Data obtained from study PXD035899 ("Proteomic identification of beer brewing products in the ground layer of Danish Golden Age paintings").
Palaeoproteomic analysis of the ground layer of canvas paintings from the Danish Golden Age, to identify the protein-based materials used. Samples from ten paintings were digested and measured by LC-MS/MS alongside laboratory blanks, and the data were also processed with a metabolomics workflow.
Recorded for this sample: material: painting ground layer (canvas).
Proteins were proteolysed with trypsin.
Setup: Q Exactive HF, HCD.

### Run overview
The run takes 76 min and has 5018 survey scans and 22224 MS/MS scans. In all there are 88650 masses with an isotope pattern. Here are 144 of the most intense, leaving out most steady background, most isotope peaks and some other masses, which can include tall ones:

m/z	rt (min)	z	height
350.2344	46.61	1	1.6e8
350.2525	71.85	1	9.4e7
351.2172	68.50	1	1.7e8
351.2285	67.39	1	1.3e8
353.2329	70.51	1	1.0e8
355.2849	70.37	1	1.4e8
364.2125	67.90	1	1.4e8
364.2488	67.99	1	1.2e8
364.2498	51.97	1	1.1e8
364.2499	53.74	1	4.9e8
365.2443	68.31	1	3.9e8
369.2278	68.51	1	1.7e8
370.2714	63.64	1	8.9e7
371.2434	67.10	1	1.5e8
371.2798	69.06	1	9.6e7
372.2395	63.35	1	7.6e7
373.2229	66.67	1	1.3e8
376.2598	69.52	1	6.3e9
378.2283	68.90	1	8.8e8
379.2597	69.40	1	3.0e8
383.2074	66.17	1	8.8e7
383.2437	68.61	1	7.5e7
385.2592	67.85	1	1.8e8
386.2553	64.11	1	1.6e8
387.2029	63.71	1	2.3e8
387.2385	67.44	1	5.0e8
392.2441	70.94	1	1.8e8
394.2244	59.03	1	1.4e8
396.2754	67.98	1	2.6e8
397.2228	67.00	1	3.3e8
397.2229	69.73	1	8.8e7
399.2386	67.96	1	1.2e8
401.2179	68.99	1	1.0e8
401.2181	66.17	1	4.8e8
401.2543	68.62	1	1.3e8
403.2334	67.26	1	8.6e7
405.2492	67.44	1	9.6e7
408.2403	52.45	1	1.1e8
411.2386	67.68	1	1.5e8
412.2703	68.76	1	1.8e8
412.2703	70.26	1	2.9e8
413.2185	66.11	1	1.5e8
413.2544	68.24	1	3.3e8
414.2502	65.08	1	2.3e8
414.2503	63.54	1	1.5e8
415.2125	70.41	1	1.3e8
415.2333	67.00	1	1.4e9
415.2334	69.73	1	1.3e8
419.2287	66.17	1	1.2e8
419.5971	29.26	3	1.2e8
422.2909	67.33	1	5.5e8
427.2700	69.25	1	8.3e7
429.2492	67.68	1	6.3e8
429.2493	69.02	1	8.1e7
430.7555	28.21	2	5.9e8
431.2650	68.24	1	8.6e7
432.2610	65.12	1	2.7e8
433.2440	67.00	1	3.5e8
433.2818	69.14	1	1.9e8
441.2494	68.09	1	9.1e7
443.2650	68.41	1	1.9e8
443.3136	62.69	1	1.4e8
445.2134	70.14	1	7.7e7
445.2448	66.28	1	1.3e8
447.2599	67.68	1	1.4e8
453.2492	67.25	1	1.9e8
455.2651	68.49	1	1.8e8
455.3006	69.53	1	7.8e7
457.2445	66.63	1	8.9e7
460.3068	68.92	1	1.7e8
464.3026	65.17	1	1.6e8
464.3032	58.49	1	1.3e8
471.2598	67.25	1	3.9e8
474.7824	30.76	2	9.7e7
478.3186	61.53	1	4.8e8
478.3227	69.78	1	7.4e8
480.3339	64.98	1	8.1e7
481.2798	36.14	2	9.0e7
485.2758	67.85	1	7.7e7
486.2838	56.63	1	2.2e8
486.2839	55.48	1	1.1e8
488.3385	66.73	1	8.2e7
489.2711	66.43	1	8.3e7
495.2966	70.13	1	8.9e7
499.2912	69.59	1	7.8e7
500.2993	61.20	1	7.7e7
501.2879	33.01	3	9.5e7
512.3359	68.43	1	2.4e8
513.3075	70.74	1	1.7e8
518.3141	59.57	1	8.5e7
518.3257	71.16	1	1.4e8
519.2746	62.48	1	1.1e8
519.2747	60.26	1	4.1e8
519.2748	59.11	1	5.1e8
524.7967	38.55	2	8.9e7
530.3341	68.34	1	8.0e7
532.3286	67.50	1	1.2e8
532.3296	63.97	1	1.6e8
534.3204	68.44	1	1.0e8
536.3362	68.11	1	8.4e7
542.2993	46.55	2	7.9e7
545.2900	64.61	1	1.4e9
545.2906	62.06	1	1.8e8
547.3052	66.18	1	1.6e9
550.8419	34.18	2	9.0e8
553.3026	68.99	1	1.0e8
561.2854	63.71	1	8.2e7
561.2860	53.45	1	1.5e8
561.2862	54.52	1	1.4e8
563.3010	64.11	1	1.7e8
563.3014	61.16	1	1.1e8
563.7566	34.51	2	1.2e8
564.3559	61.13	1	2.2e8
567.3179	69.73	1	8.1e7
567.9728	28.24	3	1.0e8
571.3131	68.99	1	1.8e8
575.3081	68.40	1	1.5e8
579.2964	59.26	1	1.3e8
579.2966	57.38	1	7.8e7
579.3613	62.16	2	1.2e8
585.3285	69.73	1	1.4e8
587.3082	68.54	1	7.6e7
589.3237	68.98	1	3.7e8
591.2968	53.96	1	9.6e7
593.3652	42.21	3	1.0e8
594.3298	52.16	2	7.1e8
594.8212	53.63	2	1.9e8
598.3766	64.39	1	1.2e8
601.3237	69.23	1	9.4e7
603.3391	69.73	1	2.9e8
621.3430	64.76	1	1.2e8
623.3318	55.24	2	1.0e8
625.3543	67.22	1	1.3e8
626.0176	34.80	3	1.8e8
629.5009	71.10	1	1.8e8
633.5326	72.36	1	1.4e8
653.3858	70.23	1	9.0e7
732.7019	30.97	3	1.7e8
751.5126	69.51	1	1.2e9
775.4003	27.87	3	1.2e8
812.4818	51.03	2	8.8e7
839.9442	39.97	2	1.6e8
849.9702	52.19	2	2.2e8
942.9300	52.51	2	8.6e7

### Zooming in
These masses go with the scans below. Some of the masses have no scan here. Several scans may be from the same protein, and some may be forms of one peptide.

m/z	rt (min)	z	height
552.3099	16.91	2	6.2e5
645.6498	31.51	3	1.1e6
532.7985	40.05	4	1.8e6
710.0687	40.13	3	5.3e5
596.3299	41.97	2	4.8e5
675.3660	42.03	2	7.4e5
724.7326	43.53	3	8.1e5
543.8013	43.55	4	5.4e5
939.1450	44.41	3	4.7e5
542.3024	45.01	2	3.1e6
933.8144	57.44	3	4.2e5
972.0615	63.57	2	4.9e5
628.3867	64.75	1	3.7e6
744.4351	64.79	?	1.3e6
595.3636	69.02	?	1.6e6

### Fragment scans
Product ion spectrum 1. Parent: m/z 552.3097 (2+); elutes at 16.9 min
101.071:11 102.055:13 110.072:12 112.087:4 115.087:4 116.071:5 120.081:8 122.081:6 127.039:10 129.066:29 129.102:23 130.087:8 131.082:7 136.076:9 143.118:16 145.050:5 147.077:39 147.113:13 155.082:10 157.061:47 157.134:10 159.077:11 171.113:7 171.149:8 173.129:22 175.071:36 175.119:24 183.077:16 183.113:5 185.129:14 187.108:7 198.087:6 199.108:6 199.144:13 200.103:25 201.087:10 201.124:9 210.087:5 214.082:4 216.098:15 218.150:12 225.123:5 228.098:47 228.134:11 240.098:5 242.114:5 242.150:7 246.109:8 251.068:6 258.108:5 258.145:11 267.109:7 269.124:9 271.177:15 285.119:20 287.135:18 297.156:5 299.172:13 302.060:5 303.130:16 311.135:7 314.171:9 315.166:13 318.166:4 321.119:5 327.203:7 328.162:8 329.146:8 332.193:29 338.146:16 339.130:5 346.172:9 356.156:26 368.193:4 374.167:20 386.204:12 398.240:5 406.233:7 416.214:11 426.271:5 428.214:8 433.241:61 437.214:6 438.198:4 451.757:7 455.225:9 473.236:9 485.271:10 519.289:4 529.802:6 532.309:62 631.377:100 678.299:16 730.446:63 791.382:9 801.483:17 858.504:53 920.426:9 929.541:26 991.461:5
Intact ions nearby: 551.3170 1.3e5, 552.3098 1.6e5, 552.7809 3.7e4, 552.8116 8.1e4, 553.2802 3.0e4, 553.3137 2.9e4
Putative peptide: SSAGAVVVTNAK 99%
Matched peaks: int. AG-CO (101.071) | int. AG (129.066) | y(1)-H2O (129.102) | y(1)-NH3 (130.087) | int. SA-CO (131.082) | int. AV-CO (143.118) | a(2) (147.077) | y(1) (147.113) | b(2)-H2O (157.061) | int. SA (159.077) | int. AV (171.113) | int. VV-CO (171.149) | b(2) (175.071) | int. TN-H2O (198.087) | int. VV (199.144) | int. AGA (200.103) | y(2)-NH3 (201.124) | int. TN (216.098) | y(2) (218.150) | b(3)-H2O (228.098) | int. GAV (228.134) | b(3) (246.109) | int. TNA-H2O (269.124) | b(4)-H2O (285.119) | int. TNA (287.135) | int. AGAV (299.172) | b(4) (303.130) | y(3)-NH3 (315.166) | int. GAVV (327.203) | y(3) (332.193) | a(5) (346.172) | b(5)-H2O (356.156) | b(5) (374.167) | int. VTNA (386.204) | y(4)-NH3 (416.214) | y(4) (433.241) | b(6)-H2O (455.225) | b(6) (473.236) | y(5) (532.309) | y(6) (631.377) | y(7) (730.446) | y(8) (801.483) | y(9) (858.504) | y(10) (929.541)

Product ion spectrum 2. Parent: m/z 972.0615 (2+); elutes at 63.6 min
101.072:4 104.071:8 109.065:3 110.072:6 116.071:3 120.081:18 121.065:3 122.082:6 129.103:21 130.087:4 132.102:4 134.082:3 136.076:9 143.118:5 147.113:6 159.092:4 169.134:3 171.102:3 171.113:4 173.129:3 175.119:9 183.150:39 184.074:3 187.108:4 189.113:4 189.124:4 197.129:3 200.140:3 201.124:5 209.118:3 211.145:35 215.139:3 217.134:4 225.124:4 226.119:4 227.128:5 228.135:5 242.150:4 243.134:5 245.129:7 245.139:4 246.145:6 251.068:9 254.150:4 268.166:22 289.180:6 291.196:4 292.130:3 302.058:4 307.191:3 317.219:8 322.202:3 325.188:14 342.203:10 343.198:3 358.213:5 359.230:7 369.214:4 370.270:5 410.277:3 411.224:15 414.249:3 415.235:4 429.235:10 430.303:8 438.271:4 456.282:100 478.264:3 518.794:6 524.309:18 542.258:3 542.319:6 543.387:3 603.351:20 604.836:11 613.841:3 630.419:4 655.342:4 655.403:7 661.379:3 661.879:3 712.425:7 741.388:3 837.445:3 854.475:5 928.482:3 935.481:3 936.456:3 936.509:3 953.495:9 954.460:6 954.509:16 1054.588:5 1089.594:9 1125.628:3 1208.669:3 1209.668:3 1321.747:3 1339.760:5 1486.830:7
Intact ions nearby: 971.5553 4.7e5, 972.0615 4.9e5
Putative peptide: no peptide assigned

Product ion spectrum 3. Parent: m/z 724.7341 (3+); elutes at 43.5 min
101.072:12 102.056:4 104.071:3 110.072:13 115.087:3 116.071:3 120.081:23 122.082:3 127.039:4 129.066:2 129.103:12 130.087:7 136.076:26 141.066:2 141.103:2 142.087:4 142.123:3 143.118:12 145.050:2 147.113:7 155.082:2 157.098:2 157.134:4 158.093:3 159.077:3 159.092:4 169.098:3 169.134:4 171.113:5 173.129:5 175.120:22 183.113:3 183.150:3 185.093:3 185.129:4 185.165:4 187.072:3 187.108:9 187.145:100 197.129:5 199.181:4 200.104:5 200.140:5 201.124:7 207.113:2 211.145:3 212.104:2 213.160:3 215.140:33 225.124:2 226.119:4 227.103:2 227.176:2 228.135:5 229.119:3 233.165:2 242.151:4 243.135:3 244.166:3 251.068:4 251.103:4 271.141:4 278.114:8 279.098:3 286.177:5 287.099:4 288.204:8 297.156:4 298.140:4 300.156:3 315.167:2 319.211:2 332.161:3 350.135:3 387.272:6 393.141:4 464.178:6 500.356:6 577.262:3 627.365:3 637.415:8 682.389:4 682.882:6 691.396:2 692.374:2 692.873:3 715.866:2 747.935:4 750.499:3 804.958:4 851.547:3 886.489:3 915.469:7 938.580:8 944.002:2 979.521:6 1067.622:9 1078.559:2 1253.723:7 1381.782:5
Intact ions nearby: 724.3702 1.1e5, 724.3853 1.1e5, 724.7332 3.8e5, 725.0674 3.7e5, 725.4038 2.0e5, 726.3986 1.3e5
Putative peptide: TLADYNIQK[Carboxymethyl]ESTLHLVLR 35%; or TLADYNIQK[Carboxymethyl]ESTIHLVLR 35%; or anything else 30%
Matched peaks (best match): immonium Q (101.072) | immonium E (102.056) | immonium H (110.072) | immonium Y (136.076) | int. LA-CO (157.134) | y(1)-NH3 (158.093) | int. AD-CO (159.077) | y(1) (175.120) | int. LA (185.129) | int. LV-CO (185.165) | int. AD (187.072) | a(2) (187.145) | b(2)-H2O (197.129) | int. NI-CO (200.140) | int. LV (213.160) | b(2) (215.140) | int. NI (228.135) | int. IQ (242.151) | int. DY-CO (251.103) | int. YN (278.114) | int. DY (279.098) | b(3) (286.177) | y(2) (288.204) | int. LAD (300.156) | int. QK[Carboxymethyl] (315.167) | y(5)^2+ (319.211) | int. ADY (350.135) | y(3) (387.272) | int. DYN (393.141) | int. ADYN (464.178) | y(4) (500.356) | y(10)^2+ (627.365) | y(5) (637.415) | y(11)-H2O^2+ (682.389) | y(11)-NH3^2+ (682.882) | y(11)^2+ (691.396) | y(12)^2+ (747.935) | y(6) (750.499) | y(13)^2+ (804.958) | y(7) (851.547) | y(14)^2+ (886.489) | y(8) (938.580) | y(15)^2+ (944.002) | y(16)^2+ (979.521) | y(9) (1067.622) | y(10) (1253.723) | y(11) (1381.782)

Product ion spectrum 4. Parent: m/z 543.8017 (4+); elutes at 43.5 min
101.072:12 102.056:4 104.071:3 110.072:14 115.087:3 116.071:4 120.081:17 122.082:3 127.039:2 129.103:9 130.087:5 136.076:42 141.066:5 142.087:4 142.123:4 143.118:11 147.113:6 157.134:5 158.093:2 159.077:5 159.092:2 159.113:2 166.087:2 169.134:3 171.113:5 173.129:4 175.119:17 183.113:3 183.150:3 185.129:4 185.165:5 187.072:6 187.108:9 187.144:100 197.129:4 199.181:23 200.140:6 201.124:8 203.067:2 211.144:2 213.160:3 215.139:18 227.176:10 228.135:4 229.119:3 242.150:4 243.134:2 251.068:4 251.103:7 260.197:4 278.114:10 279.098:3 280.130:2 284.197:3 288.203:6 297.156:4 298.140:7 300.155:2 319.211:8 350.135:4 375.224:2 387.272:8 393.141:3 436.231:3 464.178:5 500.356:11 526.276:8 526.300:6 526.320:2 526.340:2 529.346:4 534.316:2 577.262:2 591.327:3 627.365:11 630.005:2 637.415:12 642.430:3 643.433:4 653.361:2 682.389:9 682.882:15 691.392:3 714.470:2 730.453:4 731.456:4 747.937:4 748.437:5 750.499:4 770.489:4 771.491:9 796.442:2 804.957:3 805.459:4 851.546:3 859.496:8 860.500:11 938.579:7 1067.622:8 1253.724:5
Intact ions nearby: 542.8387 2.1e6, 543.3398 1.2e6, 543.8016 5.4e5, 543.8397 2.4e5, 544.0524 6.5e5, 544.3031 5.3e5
Putative peptide: TLADYNIQK[Carboxymethyl]ESTLHLVLR 35%; or TLADYNIQK[Carboxymethyl]ESTIHLVLR 35%; or anything else 30%
Matched peaks (best match): immonium Q (101.072) | immonium E (102.056) | immonium H (110.072) | immonium Y (136.076) | int. LA-CO (157.134) | y(1)-NH3 (158.093) | int. AD-CO (159.077) | y(1) (175.119) | int. LA (185.129) | int. LV-CO (185.165) | int. AD (187.072) | a(2) (187.144) | b(2)-H2O (197.129) | int. NI-CO (200.140) | int. LV (213.160) | b(2) (215.139) | int. NI (228.135) | int. IQ (242.150) | int. DY-CO (251.103) | int. YN (278.114) | int. DY (279.098) | y(2) (288.203) | int. LAD (300.155) | y(5)^2+ (319.211) | int. ADY (350.135) | y(3) (387.272) | int. DYN (393.141) | int. ADYN (464.178) | y(4) (500.356) | y(9)^2+ (534.316) | y(14)^3+ (591.327) | y(10)^2+ (627.365) | y(5) (637.415) | y(11)-H2O^2+ (682.389) | y(11)-NH3^2+ (682.882) | y(11)^2+ (691.392) | y(12)^2+ (747.937) | y(12)^2+ M+1 (748.437) | y(6) (750.499) | y(13)-NH3^2+ (796.442) | y(13)^2+ (804.957) | y(13)^2+ M+1 (805.459) | y(7) (851.546) | y(8) (938.579) | y(9) (1067.622) | y(10) (1253.724)

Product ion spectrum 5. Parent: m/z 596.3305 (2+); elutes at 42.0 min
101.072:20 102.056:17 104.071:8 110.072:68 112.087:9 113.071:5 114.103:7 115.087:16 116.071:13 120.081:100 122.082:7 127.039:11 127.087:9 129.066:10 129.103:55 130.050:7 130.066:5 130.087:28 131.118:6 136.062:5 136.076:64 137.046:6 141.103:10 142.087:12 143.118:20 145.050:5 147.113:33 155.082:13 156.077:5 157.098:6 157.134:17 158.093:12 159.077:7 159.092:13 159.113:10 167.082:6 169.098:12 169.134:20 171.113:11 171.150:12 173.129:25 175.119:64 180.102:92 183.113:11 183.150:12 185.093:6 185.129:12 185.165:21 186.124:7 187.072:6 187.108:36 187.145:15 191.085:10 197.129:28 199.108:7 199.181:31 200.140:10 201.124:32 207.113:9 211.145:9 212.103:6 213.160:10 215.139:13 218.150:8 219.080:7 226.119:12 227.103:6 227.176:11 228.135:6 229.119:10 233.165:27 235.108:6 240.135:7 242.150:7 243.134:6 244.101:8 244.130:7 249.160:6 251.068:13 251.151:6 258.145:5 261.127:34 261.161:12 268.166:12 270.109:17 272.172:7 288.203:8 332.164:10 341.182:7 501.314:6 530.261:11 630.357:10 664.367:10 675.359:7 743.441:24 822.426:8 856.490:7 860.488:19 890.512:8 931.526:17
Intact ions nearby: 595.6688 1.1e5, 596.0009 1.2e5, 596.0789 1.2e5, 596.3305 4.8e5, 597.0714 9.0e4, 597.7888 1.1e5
Putative peptide: IM[Oxidation]APVFADLAK 99%
Matched peaks: immonium F (120.081) | y(1)-H2O (129.103) | y(1)-NH3 (130.087) | y(1) (147.113) | b(2)-CH4SO (197.129) | y(2)-H2O (200.140) | y(2)-NH3 (201.124) | y(2) (218.150) | b(2) (261.127) | b(3)-CH4SO (268.166) | b(3) (332.164) | y(6) (664.367) | b(6) (675.359) | y(8) (860.488) | y(9) (931.526)

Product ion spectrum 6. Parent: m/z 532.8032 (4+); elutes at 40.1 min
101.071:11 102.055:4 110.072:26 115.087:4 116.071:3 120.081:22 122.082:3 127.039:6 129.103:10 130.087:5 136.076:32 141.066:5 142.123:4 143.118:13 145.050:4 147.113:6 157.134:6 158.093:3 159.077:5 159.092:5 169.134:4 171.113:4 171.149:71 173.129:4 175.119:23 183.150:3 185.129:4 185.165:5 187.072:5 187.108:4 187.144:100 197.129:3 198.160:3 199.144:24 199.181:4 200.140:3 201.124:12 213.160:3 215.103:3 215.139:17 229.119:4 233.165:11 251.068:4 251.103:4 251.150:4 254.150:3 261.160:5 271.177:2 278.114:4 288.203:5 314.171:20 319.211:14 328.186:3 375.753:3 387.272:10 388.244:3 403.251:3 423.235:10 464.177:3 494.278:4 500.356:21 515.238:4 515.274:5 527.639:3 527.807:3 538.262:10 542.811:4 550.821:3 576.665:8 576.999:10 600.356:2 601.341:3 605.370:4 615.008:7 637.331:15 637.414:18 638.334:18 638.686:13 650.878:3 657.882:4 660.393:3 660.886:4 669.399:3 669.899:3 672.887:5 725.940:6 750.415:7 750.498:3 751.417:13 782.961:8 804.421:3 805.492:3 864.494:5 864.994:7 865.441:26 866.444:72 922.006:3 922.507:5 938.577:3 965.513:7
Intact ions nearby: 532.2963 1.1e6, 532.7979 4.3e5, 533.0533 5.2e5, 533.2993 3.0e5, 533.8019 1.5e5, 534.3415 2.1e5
Putative peptide: TLADYNIQK[Methyl]ESTLHLVLR 40%; or TLADYNIQK[Methyl]ESTIHLVLR 40%; or TLADYNIQKE[Methyl]STLHLVLR 5%
Matched peaks (best match): immonium Q (101.071) | immonium E (102.055) | immonium H (110.072) | immonium Y (136.076) | y(1)-NH3 (158.093) | y(1) (175.119) | a(2) (187.144) | b(2)-H2O (197.129) | b(2) (215.139) | y(2)-NH3 (271.177) | y(2) (288.203) | y(5)^2+ (319.211) | y(6)^2+ (375.753) | y(3) (387.272) | int. ADYN (464.177) | y(4) (500.356) | y(14)^3+ (576.665) | y(14)^3+ M+1 (576.999) | y(10)^2+ (605.370) | y(15)^3+ (615.008) | y(5) (637.414) | y(16)^3+ (638.686) | y(11)-H2O^2+ (660.393) | y(11)-NH3^2+ (660.886) | y(11)^2+ (669.399) | y(11)^2+ M+1 (669.899) | y(12)^2+ (725.940) | y(6) (750.498) | y(13)^2+ (782.961) | y(14)^2+ (864.494) | y(14)^2+ M+1 (864.994) | y(15)^2+ (922.006) | y(15)^2+ M+1 (922.507) | y(8) (938.577)

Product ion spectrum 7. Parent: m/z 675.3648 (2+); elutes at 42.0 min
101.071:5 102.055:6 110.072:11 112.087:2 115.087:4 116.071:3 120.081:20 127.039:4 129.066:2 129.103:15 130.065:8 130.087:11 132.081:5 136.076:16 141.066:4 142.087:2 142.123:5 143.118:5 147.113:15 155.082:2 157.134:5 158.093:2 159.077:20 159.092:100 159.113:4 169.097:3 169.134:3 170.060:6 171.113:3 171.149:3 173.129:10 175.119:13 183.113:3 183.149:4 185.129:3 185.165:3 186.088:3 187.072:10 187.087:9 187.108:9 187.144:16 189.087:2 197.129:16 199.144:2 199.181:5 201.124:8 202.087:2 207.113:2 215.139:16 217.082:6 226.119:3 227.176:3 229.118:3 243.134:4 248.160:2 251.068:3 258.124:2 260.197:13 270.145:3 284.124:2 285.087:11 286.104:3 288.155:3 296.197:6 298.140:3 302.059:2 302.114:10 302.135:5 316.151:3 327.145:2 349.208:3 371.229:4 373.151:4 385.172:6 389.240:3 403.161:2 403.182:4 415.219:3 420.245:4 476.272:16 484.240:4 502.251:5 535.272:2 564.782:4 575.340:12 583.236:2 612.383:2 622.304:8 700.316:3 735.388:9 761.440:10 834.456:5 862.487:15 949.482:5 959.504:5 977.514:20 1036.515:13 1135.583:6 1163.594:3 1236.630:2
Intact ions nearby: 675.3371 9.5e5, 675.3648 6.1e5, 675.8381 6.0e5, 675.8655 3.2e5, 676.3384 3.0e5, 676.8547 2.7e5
Putative peptide: ITVSDVLSDATTK 99%
Matched peaks: y(1)-H2O (129.103) | y(1)-NH3 (130.087) | y(1) (147.113) | a(2) (187.144) | b(2)-H2O (197.129) | b(2) (215.139) | y(2) (248.160) | b(3)-H2O (296.197) | y(3) (349.208) | y(4) (420.245) | y(5) (535.272) | y(6) (622.304) | y(7) (735.388) | y(8) (834.456) | y(9) (949.482) | y(10) (1036.515) | y(11) (1135.583) | y(12) (1236.630)
Probable co-eluting peptide: DAWDTSVVSEIK [z=2] - b(2) (187.072) | y(2) (260.197) | b(3) (373.151) | y(3) (389.240) | y(4) (476.272) | y(5) (575.340) | y(7) (761.440) | y(8) (862.487) | y(9) (977.514) | y(10) (1163.594)

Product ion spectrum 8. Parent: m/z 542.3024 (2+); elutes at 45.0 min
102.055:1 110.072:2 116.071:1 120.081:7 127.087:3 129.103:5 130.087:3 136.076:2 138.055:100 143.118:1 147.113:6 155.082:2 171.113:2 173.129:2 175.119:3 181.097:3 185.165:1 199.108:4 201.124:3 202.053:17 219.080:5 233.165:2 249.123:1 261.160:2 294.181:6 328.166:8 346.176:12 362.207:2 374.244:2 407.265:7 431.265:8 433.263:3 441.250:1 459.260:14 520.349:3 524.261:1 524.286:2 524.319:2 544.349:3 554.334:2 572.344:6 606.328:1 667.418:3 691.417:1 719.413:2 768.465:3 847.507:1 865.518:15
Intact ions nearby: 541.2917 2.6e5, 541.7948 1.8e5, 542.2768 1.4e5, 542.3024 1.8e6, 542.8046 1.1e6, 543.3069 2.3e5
Putative peptide: AM[Oxidation]PTFLFIK 85%; or AM[Oxidation]PTFFLIK 10%
Matched peaks (best match): immonium F (120.081) | y(1)-H2O (129.103) | y(1)-NH3 (130.087) | y(1) (147.113) | b(2)-CH4SO (155.082) | b(2) (219.080) | y(3) (407.265) | y(7)^2+ (433.263) | y(4) (520.349) | y(5) (667.418) | y(6) (768.465) | y(7)-H2O (847.507) | y(7) (865.518)

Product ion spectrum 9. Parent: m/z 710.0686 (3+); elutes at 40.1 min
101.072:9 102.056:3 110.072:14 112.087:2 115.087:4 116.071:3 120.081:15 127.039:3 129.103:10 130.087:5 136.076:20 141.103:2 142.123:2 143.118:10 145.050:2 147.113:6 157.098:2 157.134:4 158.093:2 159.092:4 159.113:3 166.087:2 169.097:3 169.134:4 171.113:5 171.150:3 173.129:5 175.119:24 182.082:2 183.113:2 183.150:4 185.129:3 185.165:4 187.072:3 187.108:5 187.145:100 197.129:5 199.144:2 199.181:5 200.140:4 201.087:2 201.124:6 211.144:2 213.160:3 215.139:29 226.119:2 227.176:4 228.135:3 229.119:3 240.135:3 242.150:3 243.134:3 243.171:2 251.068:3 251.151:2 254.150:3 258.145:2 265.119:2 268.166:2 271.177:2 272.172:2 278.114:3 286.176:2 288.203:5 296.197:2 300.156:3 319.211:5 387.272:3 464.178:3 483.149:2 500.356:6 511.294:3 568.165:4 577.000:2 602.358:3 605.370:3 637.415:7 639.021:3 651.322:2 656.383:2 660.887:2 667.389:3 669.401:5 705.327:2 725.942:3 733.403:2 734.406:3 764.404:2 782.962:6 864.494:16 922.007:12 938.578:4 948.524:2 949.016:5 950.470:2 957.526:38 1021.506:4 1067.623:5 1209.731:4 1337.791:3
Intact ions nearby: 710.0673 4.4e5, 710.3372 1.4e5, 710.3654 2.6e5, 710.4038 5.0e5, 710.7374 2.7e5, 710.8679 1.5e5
Putative peptide: TLADYNIQK[Methyl]ESTLHLVLR 45%; or TLADYNIQK[Methyl]ESTIHLVLR 45%
Matched peaks (best match): immonium Q (101.072) | immonium E (102.056) | immonium H (110.072) | immonium R-NH3 (112.087) | immonium Y (136.076) | int. LA-CO (157.134) | y(1)-NH3 (158.093) | y(1) (175.119) | int. LA (185.129) | int. LV-CO (185.165) | int. AD (187.072) | a(2) (187.145) | b(2)-H2O (197.129) | int. NI-CO (200.140) | int. LV (213.160) | b(2) (215.139) | int. NI (228.135) | int. IQ (242.150) | int. LH (251.151) | b(3)-H2O (268.166) | y(2)-NH3 (271.177) | int. YN (278.114) | b(3) (286.176) | y(2) (288.203) | int. LAD (300.156) | y(5)^2+ (319.211) | y(3) (387.272) | int. ADYN (464.178) | y(4) (500.356) | y(10)^2+ (605.370) | y(5) (637.415) | y(11)-NH3^2+ (660.887) | y(11)^2+ (669.401) | y(12)^2+ (725.942) | y(13)^2+ (782.962) | y(14)^2+ (864.494) | y(15)^2+ (922.007) | y(8) (938.578) | y(16)-H2O^2+ (948.524) | y(16)-NH3^2+ (949.016) | y(16)^2+ (957.526) | y(9) (1067.623) | y(10) (1209.731) | y(11) (1337.791)

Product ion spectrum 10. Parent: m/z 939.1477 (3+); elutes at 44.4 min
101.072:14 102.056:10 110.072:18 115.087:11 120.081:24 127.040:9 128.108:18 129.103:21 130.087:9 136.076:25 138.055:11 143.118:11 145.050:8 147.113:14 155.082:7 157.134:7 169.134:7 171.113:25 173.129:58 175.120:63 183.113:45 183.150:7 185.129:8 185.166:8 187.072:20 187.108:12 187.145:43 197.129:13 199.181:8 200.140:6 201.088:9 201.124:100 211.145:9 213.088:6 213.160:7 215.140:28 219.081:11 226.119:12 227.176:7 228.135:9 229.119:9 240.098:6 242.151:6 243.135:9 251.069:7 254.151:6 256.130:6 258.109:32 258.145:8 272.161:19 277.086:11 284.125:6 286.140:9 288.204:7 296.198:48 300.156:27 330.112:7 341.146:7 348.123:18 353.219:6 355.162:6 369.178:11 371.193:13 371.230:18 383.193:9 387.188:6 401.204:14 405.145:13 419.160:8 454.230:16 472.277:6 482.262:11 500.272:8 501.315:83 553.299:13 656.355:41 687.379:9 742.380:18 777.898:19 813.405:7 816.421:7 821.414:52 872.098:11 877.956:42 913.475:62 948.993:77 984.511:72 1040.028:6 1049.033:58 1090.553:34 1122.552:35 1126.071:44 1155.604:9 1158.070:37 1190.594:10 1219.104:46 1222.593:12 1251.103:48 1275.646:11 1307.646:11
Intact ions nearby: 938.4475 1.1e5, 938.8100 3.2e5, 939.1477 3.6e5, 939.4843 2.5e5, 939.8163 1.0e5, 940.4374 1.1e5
Putative peptide: VTIGEAM[Oxidation]EAAALSAGDRPLEEADAAAIR via the M+1 peak 99%
Matched peaks: immonium E (102.056) | int. IG-CO (143.118) | int. AL-CO (157.134) | int. IG (171.113) | a(2) (173.129) | y(1) (175.120) | b(2)-H2O (183.113) | int. PL-CO (183.150) | int. AL (185.129) | int. GE (187.072) | int. TI-CO (187.145) | int. TI-H2O (197.129) | int. EA (201.088) | b(2) (201.124) | int. PL (211.145) | int. TI (215.140) | int. AM[Oxidation] (219.081) | int. GEA-H2O (240.098) | int. LE (243.135) | int. TIG-H2O (254.151) | int. GEA (258.109) | int. TIG (272.161) | int. M[Oxidation]E (277.086) | y(2) (288.204) | b(3)-H2O (296.198) | int. IGE (300.156) | int. EAM[Oxidation]-H2O (330.112) | int. EAM[Oxidation] (348.123) | b(4)-H2O (353.219) | int. IGEA (371.193) | b(4) (371.230) | int. TIGE (401.204) | int. GEAM[Oxidation] (405.145) | int. AM[Oxidation]EA (419.160) | a(5) (472.277) | b(5)-H2O (482.262) | b(5) (500.272) | y(5) (501.315) | b(6)-H2O (553.299) | y(12)^2+ (656.355) | y(7) (687.379) | y(14)^2+ (742.380) | y(15)^2+ (777.898) | y(8) (816.421) | y(16)^2+ (821.414) | y(26)^3+ (872.098) | y(17)^2+ (877.956) | y(18)^2+ (913.475) | y(19)^2+ (948.993) | y(20)^2+ (984.511) | y(21)-H2O^2+ (1040.028) | y(21)^2+ (1049.033) | y(22)-CH4SO^2+ (1090.553) | y(22)^2+ (1122.552) | y(23)-CH4SO^2+ (1126.071) | y(11) (1155.604) | y(23)^2+ (1158.070) | y(24)-CH4SO^2+ (1190.594) | y(25)-CH4SO^2+ (1219.104) | y(24)^2+ (1222.593) | y(25)^2+ (1251.103) | y(26)-CH4SO^2+ (1275.646) | y(26)^2+ (1307.646)

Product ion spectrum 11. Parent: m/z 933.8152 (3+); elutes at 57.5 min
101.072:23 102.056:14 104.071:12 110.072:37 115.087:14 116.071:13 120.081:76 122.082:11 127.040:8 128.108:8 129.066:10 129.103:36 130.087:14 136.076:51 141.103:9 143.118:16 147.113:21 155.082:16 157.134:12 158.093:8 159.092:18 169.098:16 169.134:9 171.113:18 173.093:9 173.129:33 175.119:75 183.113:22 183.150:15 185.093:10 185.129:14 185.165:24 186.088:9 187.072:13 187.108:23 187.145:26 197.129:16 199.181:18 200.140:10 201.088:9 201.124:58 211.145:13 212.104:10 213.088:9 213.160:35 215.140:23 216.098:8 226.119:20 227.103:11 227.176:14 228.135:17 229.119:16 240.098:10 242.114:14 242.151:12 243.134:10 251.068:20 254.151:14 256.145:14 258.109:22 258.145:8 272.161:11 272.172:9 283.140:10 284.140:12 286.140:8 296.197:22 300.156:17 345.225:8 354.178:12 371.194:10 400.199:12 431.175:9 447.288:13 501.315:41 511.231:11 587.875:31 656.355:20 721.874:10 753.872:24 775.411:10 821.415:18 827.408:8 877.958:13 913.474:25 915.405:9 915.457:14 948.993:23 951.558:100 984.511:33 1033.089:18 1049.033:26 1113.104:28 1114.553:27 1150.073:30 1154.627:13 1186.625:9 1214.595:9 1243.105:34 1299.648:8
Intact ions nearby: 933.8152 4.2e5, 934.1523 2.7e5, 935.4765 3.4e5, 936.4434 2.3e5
Putative peptide: VTIGEAMEAAALSAGDRPLEEADAAAIR via the M+1 peak 99%
Matched peaks: immonium E (102.056) | y(1)-NH3 (158.093) | a(2) (173.129) | y(1) (175.119) | b(2)-H2O (183.113) | b(2) (201.124) | int. SAG (216.098) | int. GEA-H2O (240.098) | int. TIG-H2O (254.151) | int. GEA (258.109) | int. TIG (272.161) | b(3)-H2O (296.197) | int. IGE (300.156) | int. IGEA (371.194) | y(8)-NH3^2+ (400.199) | y(5) (501.315) | y(12)^2+ (656.355) | y(16)^2+ (821.415) | y(17)^2+ (877.958) | y(18)^2+ (913.474) | y(19)^2+ (948.993) | y(20)^2+ (984.511) | y(21)^2+ (1049.033) | y(22)^2+ (1114.553) | y(23)^2+ (1150.073) | y(24)^2+ (1214.595) | y(25)^2+ (1243.105) | y(26)^2+ (1299.648)

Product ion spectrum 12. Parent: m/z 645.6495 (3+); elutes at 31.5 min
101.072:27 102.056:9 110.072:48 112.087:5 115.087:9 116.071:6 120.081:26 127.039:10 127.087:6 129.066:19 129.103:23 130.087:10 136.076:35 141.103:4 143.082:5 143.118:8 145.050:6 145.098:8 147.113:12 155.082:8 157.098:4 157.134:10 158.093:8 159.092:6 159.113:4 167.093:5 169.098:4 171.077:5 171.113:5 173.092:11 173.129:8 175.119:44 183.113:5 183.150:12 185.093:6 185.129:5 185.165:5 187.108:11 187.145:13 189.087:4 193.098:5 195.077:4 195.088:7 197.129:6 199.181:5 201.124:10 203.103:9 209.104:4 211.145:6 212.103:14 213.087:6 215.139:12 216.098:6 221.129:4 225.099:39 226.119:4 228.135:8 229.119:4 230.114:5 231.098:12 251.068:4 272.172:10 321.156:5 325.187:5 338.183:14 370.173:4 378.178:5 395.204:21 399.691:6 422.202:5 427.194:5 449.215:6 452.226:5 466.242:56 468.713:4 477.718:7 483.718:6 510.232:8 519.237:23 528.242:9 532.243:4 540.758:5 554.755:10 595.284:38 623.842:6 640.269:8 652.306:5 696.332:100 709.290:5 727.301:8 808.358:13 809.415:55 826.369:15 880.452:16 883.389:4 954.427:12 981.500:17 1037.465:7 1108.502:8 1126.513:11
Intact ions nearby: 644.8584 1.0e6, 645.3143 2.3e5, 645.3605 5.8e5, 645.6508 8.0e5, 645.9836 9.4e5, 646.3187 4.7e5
Putative peptide: AGSDTAHSVQTAITEAGYR 99%
Matched peaks: a(2) (101.072) | immonium E (102.056) | immonium H (110.072) | immonium R-NH3 (112.087) | b(2) (129.066) | immonium Y (136.076) | int. TA-CO (145.098) | int. TA-H2O (155.082) | int. AI-CO (157.134) | y(1)-NH3 (158.093) | int. SV-CO (159.113) | int. SV-H2O (169.098) | int. TA (173.092) | y(1) (175.119) | int. AI (185.129) | int. SV (187.108) | int. IT-CO (187.145) | int. IT-H2O (197.129) | int. TE-CO (203.103) | int. AH (209.104) | int. QT-H2O (212.103) | int. TE-H2O (213.087) | int. IT (215.139) | b(3) (216.098) | int. HS (225.099) | int. VQ (228.135) | int. QT (230.114) | int. TE (231.098) | y(2)-NH3 (321.156) | y(2) (338.183) | y(3)-NH3 (378.178) | y(3) (395.204) | y(4)-NH3 (449.215) | int. HSVQ (452.226) | y(4) (466.242) | b(10)-H2O^2+ (468.713) | b(10)^2+ (477.718) | b(11)-H2O^2+ (519.237) | b(11)^2+ (528.242) | b(12)-H2O^2+ (554.755) | y(5) (595.284) | b(7) (640.269) | y(6) (696.332) | b(8)-H2O (709.290) | b(8) (727.301) | b(9)-H2O (808.358) | y(7) (809.415) | b(9) (826.369) | y(8) (880.452) | b(10) (954.427) | y(9) (981.500) | b(11)-H2O (1037.465) | b(12)-H2O (1108.502) | b(12) (1126.513)

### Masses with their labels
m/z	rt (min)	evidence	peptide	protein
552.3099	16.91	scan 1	SSAGAVVVTNAK	a variant or close relative of YGP1
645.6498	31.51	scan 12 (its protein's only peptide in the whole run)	AGSDTAHSVQTAITEAGYR	NADP-dependent oxidoreductase domain-containing protein (A0A9R1DQF7) (rests on one peptide)
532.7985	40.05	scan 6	TLADYNIQK[Methyl]ESTLHLVLR (site uncertain)	MUB1 (or a close relative)
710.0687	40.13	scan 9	TLADYNIQK[Methyl]ESTLHLVLR (I or L uncertain)	MUB1 (or a close relative)
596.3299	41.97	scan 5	IM[Oxidation]APVFADLAK	Phloem sap 13 kDa protein 1 (A0A3B5ZYU5)
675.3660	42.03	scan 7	ITVSDVLSDATTK	a variant or close relative of SMP domain-containing protein (A0A9R1LWY6)
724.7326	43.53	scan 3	TLADYNIQK[Carboxymethyl]ESTLHLVLR (only a guess)	MUB1 (or a close relative), if the peptide is right
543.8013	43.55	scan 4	TLADYNIQK[Carboxymethyl]ESTLHLVLR (only a guess)	MUB1 (or a close relative), if the peptide is right
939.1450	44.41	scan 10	VTIGEAM[Oxidation]EAAALSAGDRPLEEADAAAIR via the M+1 peak	SMP domain-containing protein (A0A9R1LWY6)
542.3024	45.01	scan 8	AM[Oxidation]PTFLFIK	Phloem sap 13 kDa protein 1 (A0A3B5ZYU5)
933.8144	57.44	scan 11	VTIGEAMEAAALSAGDRPLEEADAAAIR via the M+1 peak	SMP domain-containing protein (A0A9R1LWY6)
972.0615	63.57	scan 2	unassigned	-
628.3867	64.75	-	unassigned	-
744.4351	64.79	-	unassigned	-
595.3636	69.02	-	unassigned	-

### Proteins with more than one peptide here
- Scans 5 and 8: 2 peptides of Phloem sap 13 kDa protein 1 (LOC123182554, A0A3B5ZYU5, Triticum aestivum). These scans cover residues 55-65 and 91-99 of its 126 residues.
- Scans 7, 10 and 11: 2 peptides of SMP domain-containing protein (CFC21_098397, A0A9R1LWY6, Triticum aestivum) or of its close relatives.